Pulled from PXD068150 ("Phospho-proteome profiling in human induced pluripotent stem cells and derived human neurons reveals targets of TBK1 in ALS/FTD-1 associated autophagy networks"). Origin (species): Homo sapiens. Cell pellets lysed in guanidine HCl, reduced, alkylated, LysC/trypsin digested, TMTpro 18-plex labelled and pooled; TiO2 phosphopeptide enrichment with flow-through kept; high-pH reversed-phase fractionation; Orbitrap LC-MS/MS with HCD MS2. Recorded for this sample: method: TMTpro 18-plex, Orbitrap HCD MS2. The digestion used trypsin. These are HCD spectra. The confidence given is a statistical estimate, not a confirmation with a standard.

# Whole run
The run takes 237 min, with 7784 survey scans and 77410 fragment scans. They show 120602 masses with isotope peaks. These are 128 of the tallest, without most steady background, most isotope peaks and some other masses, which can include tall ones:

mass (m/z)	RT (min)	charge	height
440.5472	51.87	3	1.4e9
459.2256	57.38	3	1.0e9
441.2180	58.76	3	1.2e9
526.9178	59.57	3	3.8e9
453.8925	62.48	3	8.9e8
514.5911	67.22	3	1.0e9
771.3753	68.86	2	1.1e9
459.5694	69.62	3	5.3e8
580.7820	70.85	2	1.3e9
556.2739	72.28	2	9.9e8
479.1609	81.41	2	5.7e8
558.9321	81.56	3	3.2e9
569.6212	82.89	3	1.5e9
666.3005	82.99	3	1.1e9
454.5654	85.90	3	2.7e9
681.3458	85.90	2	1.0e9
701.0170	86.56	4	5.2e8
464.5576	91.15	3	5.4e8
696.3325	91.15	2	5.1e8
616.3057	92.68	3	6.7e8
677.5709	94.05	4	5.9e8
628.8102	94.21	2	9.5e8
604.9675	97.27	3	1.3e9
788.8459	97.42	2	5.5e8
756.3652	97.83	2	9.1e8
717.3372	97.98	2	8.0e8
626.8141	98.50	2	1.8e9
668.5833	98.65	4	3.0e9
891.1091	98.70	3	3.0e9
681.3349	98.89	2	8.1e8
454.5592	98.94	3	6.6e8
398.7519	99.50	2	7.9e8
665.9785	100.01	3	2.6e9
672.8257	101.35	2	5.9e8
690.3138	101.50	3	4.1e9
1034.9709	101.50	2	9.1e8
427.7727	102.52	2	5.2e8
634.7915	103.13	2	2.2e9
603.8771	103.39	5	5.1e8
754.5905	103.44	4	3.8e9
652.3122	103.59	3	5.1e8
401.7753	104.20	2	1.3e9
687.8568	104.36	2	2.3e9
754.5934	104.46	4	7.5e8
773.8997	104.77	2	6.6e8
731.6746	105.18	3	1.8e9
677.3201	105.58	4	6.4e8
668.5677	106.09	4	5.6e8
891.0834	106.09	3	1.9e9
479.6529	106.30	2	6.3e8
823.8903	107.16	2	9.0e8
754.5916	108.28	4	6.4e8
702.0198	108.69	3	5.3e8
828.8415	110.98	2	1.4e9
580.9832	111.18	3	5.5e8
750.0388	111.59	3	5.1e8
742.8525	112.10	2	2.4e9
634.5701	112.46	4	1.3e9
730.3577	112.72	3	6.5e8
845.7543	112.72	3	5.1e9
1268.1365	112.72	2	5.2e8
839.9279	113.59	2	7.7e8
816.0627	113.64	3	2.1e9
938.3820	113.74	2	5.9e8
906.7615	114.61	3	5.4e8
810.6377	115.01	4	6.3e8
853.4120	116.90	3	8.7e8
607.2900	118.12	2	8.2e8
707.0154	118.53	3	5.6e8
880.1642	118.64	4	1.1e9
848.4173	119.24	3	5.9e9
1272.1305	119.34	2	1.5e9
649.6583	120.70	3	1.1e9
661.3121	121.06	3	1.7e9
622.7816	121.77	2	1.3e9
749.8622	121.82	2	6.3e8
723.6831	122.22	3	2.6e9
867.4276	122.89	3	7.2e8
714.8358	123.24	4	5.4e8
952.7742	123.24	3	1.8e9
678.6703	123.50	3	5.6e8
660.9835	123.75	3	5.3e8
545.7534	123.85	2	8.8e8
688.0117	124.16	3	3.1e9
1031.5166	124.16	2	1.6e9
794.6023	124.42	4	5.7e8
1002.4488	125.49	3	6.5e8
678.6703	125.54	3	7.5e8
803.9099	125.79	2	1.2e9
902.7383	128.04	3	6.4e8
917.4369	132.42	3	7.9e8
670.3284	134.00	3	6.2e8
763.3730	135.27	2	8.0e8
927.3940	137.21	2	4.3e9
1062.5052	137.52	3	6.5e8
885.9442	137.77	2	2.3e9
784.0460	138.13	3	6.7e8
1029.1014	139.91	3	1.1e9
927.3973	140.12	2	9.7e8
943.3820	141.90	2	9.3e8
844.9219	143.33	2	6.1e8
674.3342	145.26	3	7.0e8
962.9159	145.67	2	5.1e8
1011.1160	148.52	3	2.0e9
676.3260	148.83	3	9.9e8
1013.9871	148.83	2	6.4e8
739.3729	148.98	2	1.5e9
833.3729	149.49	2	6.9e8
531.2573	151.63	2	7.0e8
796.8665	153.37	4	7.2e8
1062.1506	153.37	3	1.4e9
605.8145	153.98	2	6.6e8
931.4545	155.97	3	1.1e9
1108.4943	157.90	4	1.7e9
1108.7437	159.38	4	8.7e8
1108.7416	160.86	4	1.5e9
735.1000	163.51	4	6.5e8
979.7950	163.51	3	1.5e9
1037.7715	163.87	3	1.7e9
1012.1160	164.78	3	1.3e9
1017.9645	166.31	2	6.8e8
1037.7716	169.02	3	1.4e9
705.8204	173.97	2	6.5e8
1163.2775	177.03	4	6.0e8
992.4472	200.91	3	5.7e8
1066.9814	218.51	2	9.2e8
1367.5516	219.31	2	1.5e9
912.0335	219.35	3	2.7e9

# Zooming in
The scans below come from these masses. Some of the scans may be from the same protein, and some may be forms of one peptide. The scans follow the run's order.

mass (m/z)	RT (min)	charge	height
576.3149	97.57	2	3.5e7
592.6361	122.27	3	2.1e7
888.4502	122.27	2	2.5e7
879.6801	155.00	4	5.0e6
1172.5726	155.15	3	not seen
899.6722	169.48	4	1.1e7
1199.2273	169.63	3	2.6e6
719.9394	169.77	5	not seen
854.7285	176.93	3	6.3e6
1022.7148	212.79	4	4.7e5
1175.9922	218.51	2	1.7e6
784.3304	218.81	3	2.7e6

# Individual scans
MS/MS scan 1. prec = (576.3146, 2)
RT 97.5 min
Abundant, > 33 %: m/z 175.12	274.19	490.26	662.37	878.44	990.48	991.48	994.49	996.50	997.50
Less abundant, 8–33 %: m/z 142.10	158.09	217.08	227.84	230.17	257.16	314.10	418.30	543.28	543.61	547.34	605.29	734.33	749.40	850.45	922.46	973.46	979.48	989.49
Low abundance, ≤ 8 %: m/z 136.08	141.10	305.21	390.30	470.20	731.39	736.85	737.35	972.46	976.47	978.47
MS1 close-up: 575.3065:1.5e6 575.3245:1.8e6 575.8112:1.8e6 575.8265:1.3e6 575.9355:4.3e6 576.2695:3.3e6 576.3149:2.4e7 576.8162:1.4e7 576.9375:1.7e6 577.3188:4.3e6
Candidate: (+304.21)-LEDSEVR [99%]
Interpreted peaks:
y(1)-NH3 158.09
y(1) 175.12
int SE 217.08
y(2)-NH3 257.16
y(2) 274.19
whole tag 305.21
a(1) 390.30
b(1) 418.30
y(4) 490.26
b(2) 547.34
y(5) 605.29
b(3) 662.37
b(4)-H2O 731.39
y(6) 734.33
b(4) 749.40
a(5) 850.45
b(5) 878.44

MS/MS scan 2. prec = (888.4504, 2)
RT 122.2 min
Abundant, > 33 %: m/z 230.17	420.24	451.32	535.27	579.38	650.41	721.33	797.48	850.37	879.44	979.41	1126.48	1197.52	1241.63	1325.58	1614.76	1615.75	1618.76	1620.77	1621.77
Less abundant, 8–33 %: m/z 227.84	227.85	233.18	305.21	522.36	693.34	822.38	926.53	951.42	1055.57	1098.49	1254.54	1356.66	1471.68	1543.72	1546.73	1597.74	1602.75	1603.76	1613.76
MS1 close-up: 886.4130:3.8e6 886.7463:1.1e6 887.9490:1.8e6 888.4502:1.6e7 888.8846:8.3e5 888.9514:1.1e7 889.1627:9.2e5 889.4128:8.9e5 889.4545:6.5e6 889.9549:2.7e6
Candidate: (+304.21)-DDGEEEFAGAK(+304.21) [99%]
Interpreted peaks:
whole tag 305.21
b(1) 420.24
y(1) 451.32
y(2) 522.36
b(2) 535.27
y(3) 579.38
y(4) 650.41
a(4) 693.34
b(4) 721.33
y(5) 797.48
a(5) 822.38
b(5) 850.37
prec-H2O 2+ 879.44
y(6) 926.53
a(6) 951.42
b(6) 979.41
y(7) 1055.57
a(7) 1098.49
b(7) 1126.48
b(8) 1197.52
y(9) 1241.63
b(9) 1254.54
b(10) 1325.58
y(10) 1356.66

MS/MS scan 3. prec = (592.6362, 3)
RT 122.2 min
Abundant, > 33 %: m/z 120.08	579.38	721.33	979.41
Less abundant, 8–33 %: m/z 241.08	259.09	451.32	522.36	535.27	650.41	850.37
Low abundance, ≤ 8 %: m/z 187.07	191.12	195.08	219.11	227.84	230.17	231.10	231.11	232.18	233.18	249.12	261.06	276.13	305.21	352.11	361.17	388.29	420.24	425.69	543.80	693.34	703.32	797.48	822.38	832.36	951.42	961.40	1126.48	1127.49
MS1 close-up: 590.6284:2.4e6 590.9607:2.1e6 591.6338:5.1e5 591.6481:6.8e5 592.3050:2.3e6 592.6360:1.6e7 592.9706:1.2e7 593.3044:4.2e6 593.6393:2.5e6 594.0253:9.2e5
The same neutral mass as scan 2, at another charge and at about the same time. Recurring here: scan 2's b(5), b(6), b(7), y(1), y(2), y(3), y(4) and y(5).
Candidate: (+304.21)-DDGEEEFAGAK(+304.21) [99%]
Interpreted peaks:
immonium F 120.08
int GE 187.07
int FA-CO 191.12
int FA 219.11
int EE-CO 231.10
int EE-H2O 241.08
int EE 259.09
int FAG 276.13
whole tag 305.21
b(1) 420.24
y(1) 451.32
y(2) 522.36
b(2) 535.27
y(3) 579.38
y(4) 650.41
a(4) 693.34
b(4)-H2O 703.32
b(4) 721.33
y(5) 797.48
a(5) 822.38
b(5)-H2O 832.36
b(5) 850.37
a(6) 951.42
b(6)-H2O 961.40
b(6) 979.41
b(7) 1126.48
b(7) isotope 1127.49

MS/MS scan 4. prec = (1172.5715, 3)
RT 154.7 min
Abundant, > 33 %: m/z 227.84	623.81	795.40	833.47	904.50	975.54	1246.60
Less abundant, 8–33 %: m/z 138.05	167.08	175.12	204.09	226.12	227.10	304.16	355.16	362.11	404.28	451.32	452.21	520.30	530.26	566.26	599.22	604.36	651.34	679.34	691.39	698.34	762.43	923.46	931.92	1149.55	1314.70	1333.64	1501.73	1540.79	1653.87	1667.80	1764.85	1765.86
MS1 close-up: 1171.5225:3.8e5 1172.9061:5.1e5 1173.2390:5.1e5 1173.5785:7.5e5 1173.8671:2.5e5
Candidate: (+304.21)-VAESAAAAPQGGPELPPS(+79.97)PASPPEQPPAPEER [99%]
Interpreted peaks:
y(1) 175.12
int PQ 226.12
int PE 227.10
y(2) 304.16
int PEQ 355.16
int PPS(+79.97) 362.11
b(1) 404.28
int PPEQ 452.21
y(4) 530.26
int PQGGPE 566.26
b(3) 604.36
y(11) 2+ 623.81
b(4) 691.39
y(6) 698.34
b(5) 762.43
y(7) 795.40
b(6) 833.47
b(7) 904.50
y(8) 923.46
y(17) 2+ 931.92
b(8) 975.54
y(10) 1149.55
y(11) 1246.60
b(12) 1314.70
y(12) 1333.64
y(14) 1501.73
b(14) 1540.79
b(15) 1653.87
y(16)-H3PO4 1667.80
y(17)-H3PO4 1764.85
y(17)-H3PO4 isotope 1765.86

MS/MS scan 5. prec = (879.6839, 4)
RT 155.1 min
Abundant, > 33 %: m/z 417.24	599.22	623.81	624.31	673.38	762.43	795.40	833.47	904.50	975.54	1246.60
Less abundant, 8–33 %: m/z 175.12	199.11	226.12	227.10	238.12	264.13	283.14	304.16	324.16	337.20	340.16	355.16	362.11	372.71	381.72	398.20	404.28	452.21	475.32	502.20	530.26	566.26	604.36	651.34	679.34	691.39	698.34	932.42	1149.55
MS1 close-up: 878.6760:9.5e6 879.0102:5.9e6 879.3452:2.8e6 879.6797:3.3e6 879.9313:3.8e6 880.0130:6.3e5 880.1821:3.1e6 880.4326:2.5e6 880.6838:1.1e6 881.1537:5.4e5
Candidate: (+304.21)-VAESAAAAPQGGPELPPS(+79.97)PASPPEQPPAPEER [45%]; else (+304.21)-VAESAAAAPQGGPELPPSPAS(+79.97)PPEQPPAPEER [40%]
The site of the modification is ambiguous.
Interpreted peaks (best match):
y(1) 175.12
int PE-CO 199.11
int PQ 226.12
int PE 227.10
int PQG 283.14
y(2) 304.16
int PPE 324.16
int PQGG 340.16
int PEQ 355.16
int PPS(+79.97) 362.11
y(7) 2+ 398.20
b(1) 404.28
int PPEQ 452.21
b(2) 475.32
y(4) 530.26
int PQGGPE 566.26
b(3) 604.36
y(11) 2+ 623.81
y(11) 2+ isotope 624.31
b(4)-H2O 673.38
b(4) 691.39
y(6) 698.34
b(5) 762.43
y(7) 795.40
b(6) 833.47
b(7) 904.50
b(8) 975.54
y(10) 1149.55
y(11) 1246.60

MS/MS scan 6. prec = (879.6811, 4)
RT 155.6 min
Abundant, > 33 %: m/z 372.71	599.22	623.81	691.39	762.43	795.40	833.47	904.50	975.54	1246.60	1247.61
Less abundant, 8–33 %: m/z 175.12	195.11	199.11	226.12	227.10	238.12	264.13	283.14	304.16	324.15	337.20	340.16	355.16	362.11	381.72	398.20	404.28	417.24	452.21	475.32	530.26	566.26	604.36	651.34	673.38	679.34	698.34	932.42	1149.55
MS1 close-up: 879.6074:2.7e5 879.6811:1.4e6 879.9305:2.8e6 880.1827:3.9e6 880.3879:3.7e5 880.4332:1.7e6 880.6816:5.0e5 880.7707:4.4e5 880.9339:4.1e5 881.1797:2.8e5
Candidate: (+304.21)-VAESAAAAPQGGPELPPS(+79.97)PASPPEQPPAPEER [45%]; else (+304.21)-VAESAAAAPQGGPELPPSPAS(+79.97)PPEQPPAPEER [45%]
The site of the modification is ambiguous.
Interpreted peaks (best match):
y(1) 175.12
int PP 195.11
int PE-CO 199.11
int PQ 226.12
int PE 227.10
int PQG 283.14
y(2) 304.16
int PPE 324.15
int PQGG 340.16
int PEQ 355.16
int PPS(+79.97) 362.11
y(7) 2+ 398.20
b(1) 404.28
int PPEQ 452.21
b(2) 475.32
y(4) 530.26
int PQGGPE 566.26
b(3) 604.36
y(11) 2+ 623.81
b(4)-H2O 673.38
b(4) 691.39
y(6) 698.34
b(5) 762.43
y(7) 795.40
b(6) 833.47
b(7) 904.50
b(8) 975.54
y(10) 1149.55
y(11) 1246.60
y(11) isotope 1247.61

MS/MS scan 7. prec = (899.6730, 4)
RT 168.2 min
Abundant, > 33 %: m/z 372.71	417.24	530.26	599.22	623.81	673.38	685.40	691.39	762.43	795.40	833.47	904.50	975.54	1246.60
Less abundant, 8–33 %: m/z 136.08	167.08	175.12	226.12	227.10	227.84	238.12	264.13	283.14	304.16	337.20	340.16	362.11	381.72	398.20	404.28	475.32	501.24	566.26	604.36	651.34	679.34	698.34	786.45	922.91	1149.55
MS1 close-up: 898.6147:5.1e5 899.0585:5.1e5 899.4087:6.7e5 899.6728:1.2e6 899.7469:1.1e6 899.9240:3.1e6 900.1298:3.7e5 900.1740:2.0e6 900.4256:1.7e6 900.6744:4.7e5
Against scan 4, the neutral mass is about 79.97 Da heavier. Recurring here: that scan's y(1), y(2), y(4), y(6), y(7), y(10), y(11) and y(11) 2+.
Candidate: (+304.21)-VAESAAAAPQGGPELPPS(+79.97)PAS(+79.97)PPEQPPAPEER [99%]
Interpreted peaks:
y(1) 175.12
int PQ 226.12
int PE 227.10
int PQG 283.14
y(2) 304.16
int PQGG 340.16
int PPS(+79.97) 362.11
y(7) 2+ 398.20
b(1) 404.28
b(2) 475.32
y(4) 530.26
int PQGGPE 566.26
b(3) 604.36
y(11) 2+ 623.81
b(4)-H2O 673.38
b(4) 691.39
y(6) 698.34
b(5) 762.43
y(7) 795.40
b(6) 833.47
b(7) 904.50
y(17)-H3PO4 2+ 922.91
b(8) 975.54
y(10) 1149.55
y(11) 1246.60

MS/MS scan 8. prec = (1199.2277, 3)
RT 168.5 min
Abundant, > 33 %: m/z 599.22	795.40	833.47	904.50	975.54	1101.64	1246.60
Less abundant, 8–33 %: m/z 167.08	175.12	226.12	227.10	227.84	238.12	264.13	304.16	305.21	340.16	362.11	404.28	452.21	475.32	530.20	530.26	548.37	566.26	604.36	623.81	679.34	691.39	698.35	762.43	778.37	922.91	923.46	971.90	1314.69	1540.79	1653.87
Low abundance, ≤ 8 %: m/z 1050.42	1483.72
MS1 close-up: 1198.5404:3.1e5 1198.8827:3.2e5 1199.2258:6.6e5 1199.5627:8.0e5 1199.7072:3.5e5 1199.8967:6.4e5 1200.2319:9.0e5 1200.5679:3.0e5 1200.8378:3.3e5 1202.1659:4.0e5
The same neutral mass as scan 7, in a different charge state and at about the same time. Recurring here: that scan's b(8), y(1), y(2), y(4), y(6), y(7), y(11) and y(11) 2+.
Candidate: (+304.21)-VAESAAAAPQGGPELPPS(+79.97)PAS(+79.97)PPEQPPAPEER [99%]
Interpreted peaks:
y(1) 175.12
int PQ 226.12
int PE 227.10
y(2) 304.16
whole tag 305.21
int PQGG 340.16
int PPS(+79.97) 362.11
b(1) 404.28
int PPEQ 452.21
b(2) 475.32
int PPS(+79.97)PA 530.20
y(4) 530.26
int PQGGPE 566.26
b(3) 604.36
y(11) 2+ 623.81
b(4) 691.39
y(6) 698.35
b(5) 762.43
y(7)-NH3 778.37
y(7) 795.40
b(6) 833.47
b(7) 904.50
y(17)-H3PO4 2+ 922.91
y(8) 923.46
y(17) 2+ 971.90
b(8) 975.54
y(11) 1246.60
b(12) 1314.69
y(14)-H3PO4 1483.72
b(14) 1540.79
b(15) 1653.87

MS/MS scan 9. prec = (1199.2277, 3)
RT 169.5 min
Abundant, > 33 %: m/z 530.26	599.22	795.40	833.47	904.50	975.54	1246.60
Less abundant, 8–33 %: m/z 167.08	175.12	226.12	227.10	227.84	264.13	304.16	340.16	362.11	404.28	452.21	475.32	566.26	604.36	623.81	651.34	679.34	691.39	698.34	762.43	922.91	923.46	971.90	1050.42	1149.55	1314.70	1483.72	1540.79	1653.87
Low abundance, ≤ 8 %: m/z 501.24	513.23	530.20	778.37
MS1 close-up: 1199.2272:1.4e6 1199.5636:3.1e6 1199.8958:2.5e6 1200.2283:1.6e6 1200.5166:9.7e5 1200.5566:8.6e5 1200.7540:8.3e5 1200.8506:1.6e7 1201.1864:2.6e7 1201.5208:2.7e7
The same precursor as scan 8. The peaks in common include scan 8's y(2), y(4), y(6), y(7), y(8), y(11), y(11) 2+ and y(17) 2+.
Candidate: (+304.21)-VAESAAAAPQGGPELPPS(+79.97)PAS(+79.97)PPEQPPAPEER [99%]
Interpreted peaks:
y(1) 175.12
int PQ 226.12
int PE 227.10
y(2) 304.16
int PQGG 340.16
int PPS(+79.97) 362.11
b(1) 404.28
int PPEQ 452.21
b(2) 475.32
y(4)-NH3 513.23
int PPS(+79.97)PA 530.20
y(4) 530.26
int PQGGPE 566.26
b(3) 604.36
y(11) 2+ 623.81
b(4) 691.39
y(6) 698.34
b(5) 762.43
y(7)-NH3 778.37
y(7) 795.40
b(6) 833.47
b(7) 904.50
y(17)-H3PO4 2+ 922.91
y(8) 923.46
y(17) 2+ 971.90
b(8) 975.54
y(10) 1149.55
y(11) 1246.60
b(12) 1314.70
y(14)-H3PO4 1483.72
b(14) 1540.79
b(15) 1653.87

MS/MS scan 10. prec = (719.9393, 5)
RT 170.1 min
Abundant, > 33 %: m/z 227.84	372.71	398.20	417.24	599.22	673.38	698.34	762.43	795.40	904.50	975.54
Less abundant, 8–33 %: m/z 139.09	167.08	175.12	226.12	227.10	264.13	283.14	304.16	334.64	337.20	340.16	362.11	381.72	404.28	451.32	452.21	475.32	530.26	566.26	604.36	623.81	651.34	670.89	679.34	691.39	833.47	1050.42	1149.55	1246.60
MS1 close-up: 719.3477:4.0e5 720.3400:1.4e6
The same neutral mass as scan 8, at another charge, but 2 min later. Recurring here: scan 8's b(8), y(1), y(2), y(4), y(6), y(7), y(11) and y(11) 2+.
Candidate: (+304.21)-VAESAAAAPQGGPELPPS(+79.97)PAS(+79.97)PPEQPPAPEER [90%]
Interpreted peaks:
y(1) 175.12
int PQ 226.12
int PE 227.10
int PQG 283.14
y(2) 304.16
int PQGG 340.16
int PPS(+79.97) 362.11
y(7) 2+ 398.20
b(1) 404.28
int PPEQ 452.21
b(2) 475.32
y(4) 530.26
int PQGGPE 566.26
b(3) 604.36
y(11) 2+ 623.81
b(4)-H2O 673.38
b(4) 691.39
y(6) 698.34
b(5) 762.43
y(7) 795.40
b(6) 833.47
b(7) 904.50
b(8) 975.54
y(10) 1149.55
y(11) 1246.60

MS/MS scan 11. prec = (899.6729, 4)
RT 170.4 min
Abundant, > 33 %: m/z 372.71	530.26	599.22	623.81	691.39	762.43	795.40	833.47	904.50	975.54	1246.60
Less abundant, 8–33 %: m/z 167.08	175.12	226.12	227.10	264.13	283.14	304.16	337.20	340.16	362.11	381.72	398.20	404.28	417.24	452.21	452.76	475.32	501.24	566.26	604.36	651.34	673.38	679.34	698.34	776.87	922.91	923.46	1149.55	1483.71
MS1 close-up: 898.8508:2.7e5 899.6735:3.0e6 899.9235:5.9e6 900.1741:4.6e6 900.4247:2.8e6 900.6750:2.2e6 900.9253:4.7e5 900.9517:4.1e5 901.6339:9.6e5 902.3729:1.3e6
The same precursor as scan 7, but 2 min later. Shared peaks include scan 7's y(2), y(4), y(6), y(7), y(7) 2+, y(10), y(11) and y(11) 2+.
Candidate: (+304.21)-VAESAAAAPQGGPELPPS(+79.97)PAS(+79.97)PPEQPPAPEER [99%]
Interpreted peaks:
y(1) 175.12
int PQ 226.12
int PE 227.10
int PQG 283.14
y(2) 304.16
int PQGG 340.16
int PPS(+79.97) 362.11
y(7) 2+ 398.20
b(1) 404.28
int PPEQ 452.21
b(2) 475.32
y(4) 530.26
int PQGGPE 566.26
b(3) 604.36
y(11) 2+ 623.81
b(4)-H2O 673.38
b(4) 691.39
y(6) 698.34
b(5) 762.43
y(7) 795.40
b(6) 833.47
b(7) 904.50
y(17)-H3PO4 2+ 922.91
y(8) 923.46
b(8) 975.54
y(10) 1149.55
y(11) 1246.60
y(14)-H3PO4 1483.71

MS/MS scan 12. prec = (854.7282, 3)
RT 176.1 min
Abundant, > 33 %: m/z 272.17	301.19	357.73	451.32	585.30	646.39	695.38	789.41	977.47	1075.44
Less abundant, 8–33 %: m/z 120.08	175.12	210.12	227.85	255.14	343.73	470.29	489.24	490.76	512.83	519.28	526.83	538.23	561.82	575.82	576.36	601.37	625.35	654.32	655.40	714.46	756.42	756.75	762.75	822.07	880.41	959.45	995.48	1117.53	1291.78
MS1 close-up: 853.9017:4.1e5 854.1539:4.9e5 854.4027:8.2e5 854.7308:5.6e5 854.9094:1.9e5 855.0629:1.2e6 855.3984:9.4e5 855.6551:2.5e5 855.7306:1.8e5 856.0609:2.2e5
Candidate: (+304.21)-RAS(+79.97)LPAGLVGT(+79.97)PPES(+79.97)PSEPR [98%]
Interpreted peaks:
y(1) 175.12
y(2)-NH3 255.14
y(2) 272.17
b(3)-H3PO4 2+ 301.19
b(4)-H3PO4 2+ 357.73
b(7)-H3PO4 2+ 470.29
y(9)-H3PO4 2+ 489.24
b(6) 2+ 490.76
b(7) 2+ 519.28
b(8)-H3PO4 2+ 526.83
y(9) 2+ 538.23
b(8) 2+ 575.82
b(9)-H3PO4 2+ 576.36
y(5) 585.30
b(3)-H3PO4 601.37
b(9) 2+ 625.35
y(6)-H3PO4 654.32
b(11)-H3PO4 2+ 695.38
b(4)-H3PO4 714.46
prec-H3PO4 3+ 822.07
y(8)-H3PO4 880.41
y(9)-H3PO4 977.47
y(9) 1075.44

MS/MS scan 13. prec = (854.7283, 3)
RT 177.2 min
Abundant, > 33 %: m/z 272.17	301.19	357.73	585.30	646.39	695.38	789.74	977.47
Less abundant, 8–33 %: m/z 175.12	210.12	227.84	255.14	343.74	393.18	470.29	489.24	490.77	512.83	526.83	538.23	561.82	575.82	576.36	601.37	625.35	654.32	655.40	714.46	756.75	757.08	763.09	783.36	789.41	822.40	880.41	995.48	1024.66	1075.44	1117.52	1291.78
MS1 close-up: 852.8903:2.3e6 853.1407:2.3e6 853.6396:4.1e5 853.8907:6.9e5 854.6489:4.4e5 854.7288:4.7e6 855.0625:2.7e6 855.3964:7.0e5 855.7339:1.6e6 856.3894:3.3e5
The same precursor as scan 12. The peaks in common include scan 12's b(6) 2+, b(8) 2+, b(9) 2+, y(1), y(2), y(5), y(9) and y(9) 2+.
Candidate: (+304.21)-RAS(+79.97)LPAGLVGT(+79.97)PPES(+79.97)PSEPR [98%]
Interpreted peaks:
y(1) 175.12
y(2)-NH3 255.14
y(2) 272.17
b(3)-H3PO4 2+ 301.19
b(4)-H3PO4 2+ 357.73
b(7)-H3PO4 2+ 470.29
y(9)-H3PO4 2+ 489.24
b(6) 2+ 490.77
b(8)-H3PO4 2+ 526.83
y(9) 2+ 538.23
b(8) 2+ 575.82
b(9)-H3PO4 2+ 576.36
y(5) 585.30
b(3)-H3PO4 601.37
b(9) 2+ 625.35
y(6)-H3PO4 654.32
b(11)-H3PO4 2+ 695.38
b(4)-H3PO4 714.46
y(7)-H3PO4 783.36
y(8)-H3PO4 880.41
y(9)-H3PO4 977.47
y(9) 1075.44

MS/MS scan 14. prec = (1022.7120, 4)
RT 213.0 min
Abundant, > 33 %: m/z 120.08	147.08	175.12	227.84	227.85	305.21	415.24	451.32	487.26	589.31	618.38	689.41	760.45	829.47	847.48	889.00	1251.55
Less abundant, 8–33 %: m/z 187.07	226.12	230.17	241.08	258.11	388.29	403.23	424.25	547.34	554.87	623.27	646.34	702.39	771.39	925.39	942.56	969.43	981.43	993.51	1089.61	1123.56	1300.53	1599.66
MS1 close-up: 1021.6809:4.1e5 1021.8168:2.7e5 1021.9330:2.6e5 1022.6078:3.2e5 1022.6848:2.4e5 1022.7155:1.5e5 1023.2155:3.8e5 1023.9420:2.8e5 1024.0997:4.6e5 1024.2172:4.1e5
Candidate: (+304.21)-LEAAASIEGEDVPQGS(+79.97)PEGDGQGGSGGEEGSFIWVER [65%]; else (+304.21)-LEAAASIEGEDVPQGSPEGDGQGGS(+79.97)GGEEGSFIWVER [20%]
The site of the modification is ambiguous.
Interpreted peaks (best match):
immonium F 120.08
y(1) 175.12
int EG 187.07
int PQ 226.12
whole tag 305.21
y(3) 403.23
b(2) 547.34
y(4) 589.31
b(3) 618.38
b(4) 689.41
y(5) 702.39
b(5) 760.45
b(6)-H2O 829.47
b(6) 847.48
b(7)-H2O 942.56
y(8) 993.51
b(8) 1089.61

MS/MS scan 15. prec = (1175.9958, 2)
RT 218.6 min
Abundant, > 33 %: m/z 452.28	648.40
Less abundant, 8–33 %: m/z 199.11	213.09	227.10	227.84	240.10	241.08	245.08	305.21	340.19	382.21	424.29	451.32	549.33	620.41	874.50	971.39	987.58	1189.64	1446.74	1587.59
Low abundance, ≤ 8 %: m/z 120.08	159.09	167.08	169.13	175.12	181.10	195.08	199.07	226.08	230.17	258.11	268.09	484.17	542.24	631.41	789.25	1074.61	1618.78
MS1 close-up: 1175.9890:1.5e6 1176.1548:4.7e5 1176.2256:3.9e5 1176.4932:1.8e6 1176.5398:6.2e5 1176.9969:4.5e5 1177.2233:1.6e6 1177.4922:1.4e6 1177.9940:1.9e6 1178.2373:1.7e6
Candidate: (+304.21)-FPVPELSDQEGDSS(+79.97)SEED [35%]; else (+304.21)-FPVPELSDQEGDSSS(+79.97)EED [30%]; else (+304.21)-FPVPELSDQEGDS(+79.97)SSEED [30%]
The site of the modification is ambiguous.
Interpreted peaks (best match):
immonium F 120.08
int PE-CO 199.11
int PE 227.10
int QE-H2O 240.10
y(2)-H2O 245.08
int QE 258.11
whole tag 305.21
int PEL 340.19
a(1) 424.29
b(1) 452.28
int PELSD 542.24
b(2) 549.33
a(3) 620.41
b(3) 648.40
b(5) 874.50
b(6) 987.58
b(7) 1074.61
b(8) 1189.64
b(10) 1446.74
b(12) 1618.78

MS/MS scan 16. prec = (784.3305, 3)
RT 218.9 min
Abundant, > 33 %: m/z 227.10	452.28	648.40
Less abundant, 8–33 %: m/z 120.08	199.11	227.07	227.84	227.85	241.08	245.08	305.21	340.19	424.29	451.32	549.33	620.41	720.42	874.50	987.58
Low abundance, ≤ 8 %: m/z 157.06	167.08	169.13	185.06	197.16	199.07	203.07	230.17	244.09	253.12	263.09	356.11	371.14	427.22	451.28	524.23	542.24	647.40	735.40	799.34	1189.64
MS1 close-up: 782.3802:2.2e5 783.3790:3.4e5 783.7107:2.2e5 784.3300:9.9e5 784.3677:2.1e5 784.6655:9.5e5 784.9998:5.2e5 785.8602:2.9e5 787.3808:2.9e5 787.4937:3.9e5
Candidate: (+304.21)-FPVPELSDQEGDS(+79.97)SSEED [30%]; else (+304.21)-FPVPELSDQEGDSS(+79.97)SEED [30%]; else (+304.21)-FPVPELSDQEGDSSS(+79.97)EED [25%]
The site of the modification is ambiguous.
Interpreted peaks (best match):
immonium F 120.08
int SD-H2O 185.06
int PE-CO 199.11
int SD 203.07
int PE 227.10
int DQ 244.09
y(2)-H2O 245.08
y(2) 263.09
whole tag 305.21
int PEL 340.19
a(1) 424.29
int PELS 427.22
b(1) 452.28
int PELSD 542.24
b(2) 549.33
a(3) 620.41
b(3) 648.40
b(5) 874.50
b(6) 987.58
b(8) 1189.64

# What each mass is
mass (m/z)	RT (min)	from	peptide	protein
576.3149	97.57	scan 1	(+304.21)-LEDSEVR	CCAR2
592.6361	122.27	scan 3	(+304.21)-DDGEEEFAGAK(+304.21)	CCAR2
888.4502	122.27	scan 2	(+304.21)-DDGEEEFAGAK(+304.21)	CCAR2
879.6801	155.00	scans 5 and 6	(+304.21)-VAESAAAAPQGGPELPPS(+79.97)PASPPEQPPAPEER (site uncertain)	PWWP2A
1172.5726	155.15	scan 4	(+304.21)-VAESAAAAPQGGPELPPS(+79.97)PASPPEQPPAPEER	PWWP2A
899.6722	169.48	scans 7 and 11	(+304.21)-VAESAAAAPQGGPELPPS(+79.97)PAS(+79.97)PPEQPPAPEER	PWWP2A
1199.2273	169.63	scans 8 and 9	(+304.21)-VAESAAAAPQGGPELPPS(+79.97)PAS(+79.97)PPEQPPAPEER	PWWP2A
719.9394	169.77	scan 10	(+304.21)-VAESAAAAPQGGPELPPS(+79.97)PAS(+79.97)PPEQPPAPEER	PWWP2A
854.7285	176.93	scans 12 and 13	(+304.21)-RAS(+79.97)LPAGLVGT(+79.97)PPES(+79.97)PSEPR	PALM3
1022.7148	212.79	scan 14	(+304.21)-LEAAASIEGEDVPQGS(+79.97)PEGDGQGGSGGEEGSFIWVER (site uncertain)	PALM3
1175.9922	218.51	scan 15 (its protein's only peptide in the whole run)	(+304.21)-FPVPELSDQEGDSS(+79.97)SEED (site uncertain)	PELO (rests on one peptide)
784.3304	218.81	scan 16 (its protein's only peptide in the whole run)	(+304.21)-FPVPELSDQEGDS(+79.97)SSEED (site uncertain)	PELO (rests on one peptide)

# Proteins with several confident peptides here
- Scans 1, 2 and 3: 2 peptides of Cell cycle and apoptosis regulator protein 2 (CCAR2, Q8N163). These scans cover residues 657-674 of its 923 residues.
- Scans 12, 13 and 14: 2 peptides of Paralemmin-3 (PALM3, A6NDB9). These scans cover residues 141-160 and 310-346 of its 673 residues.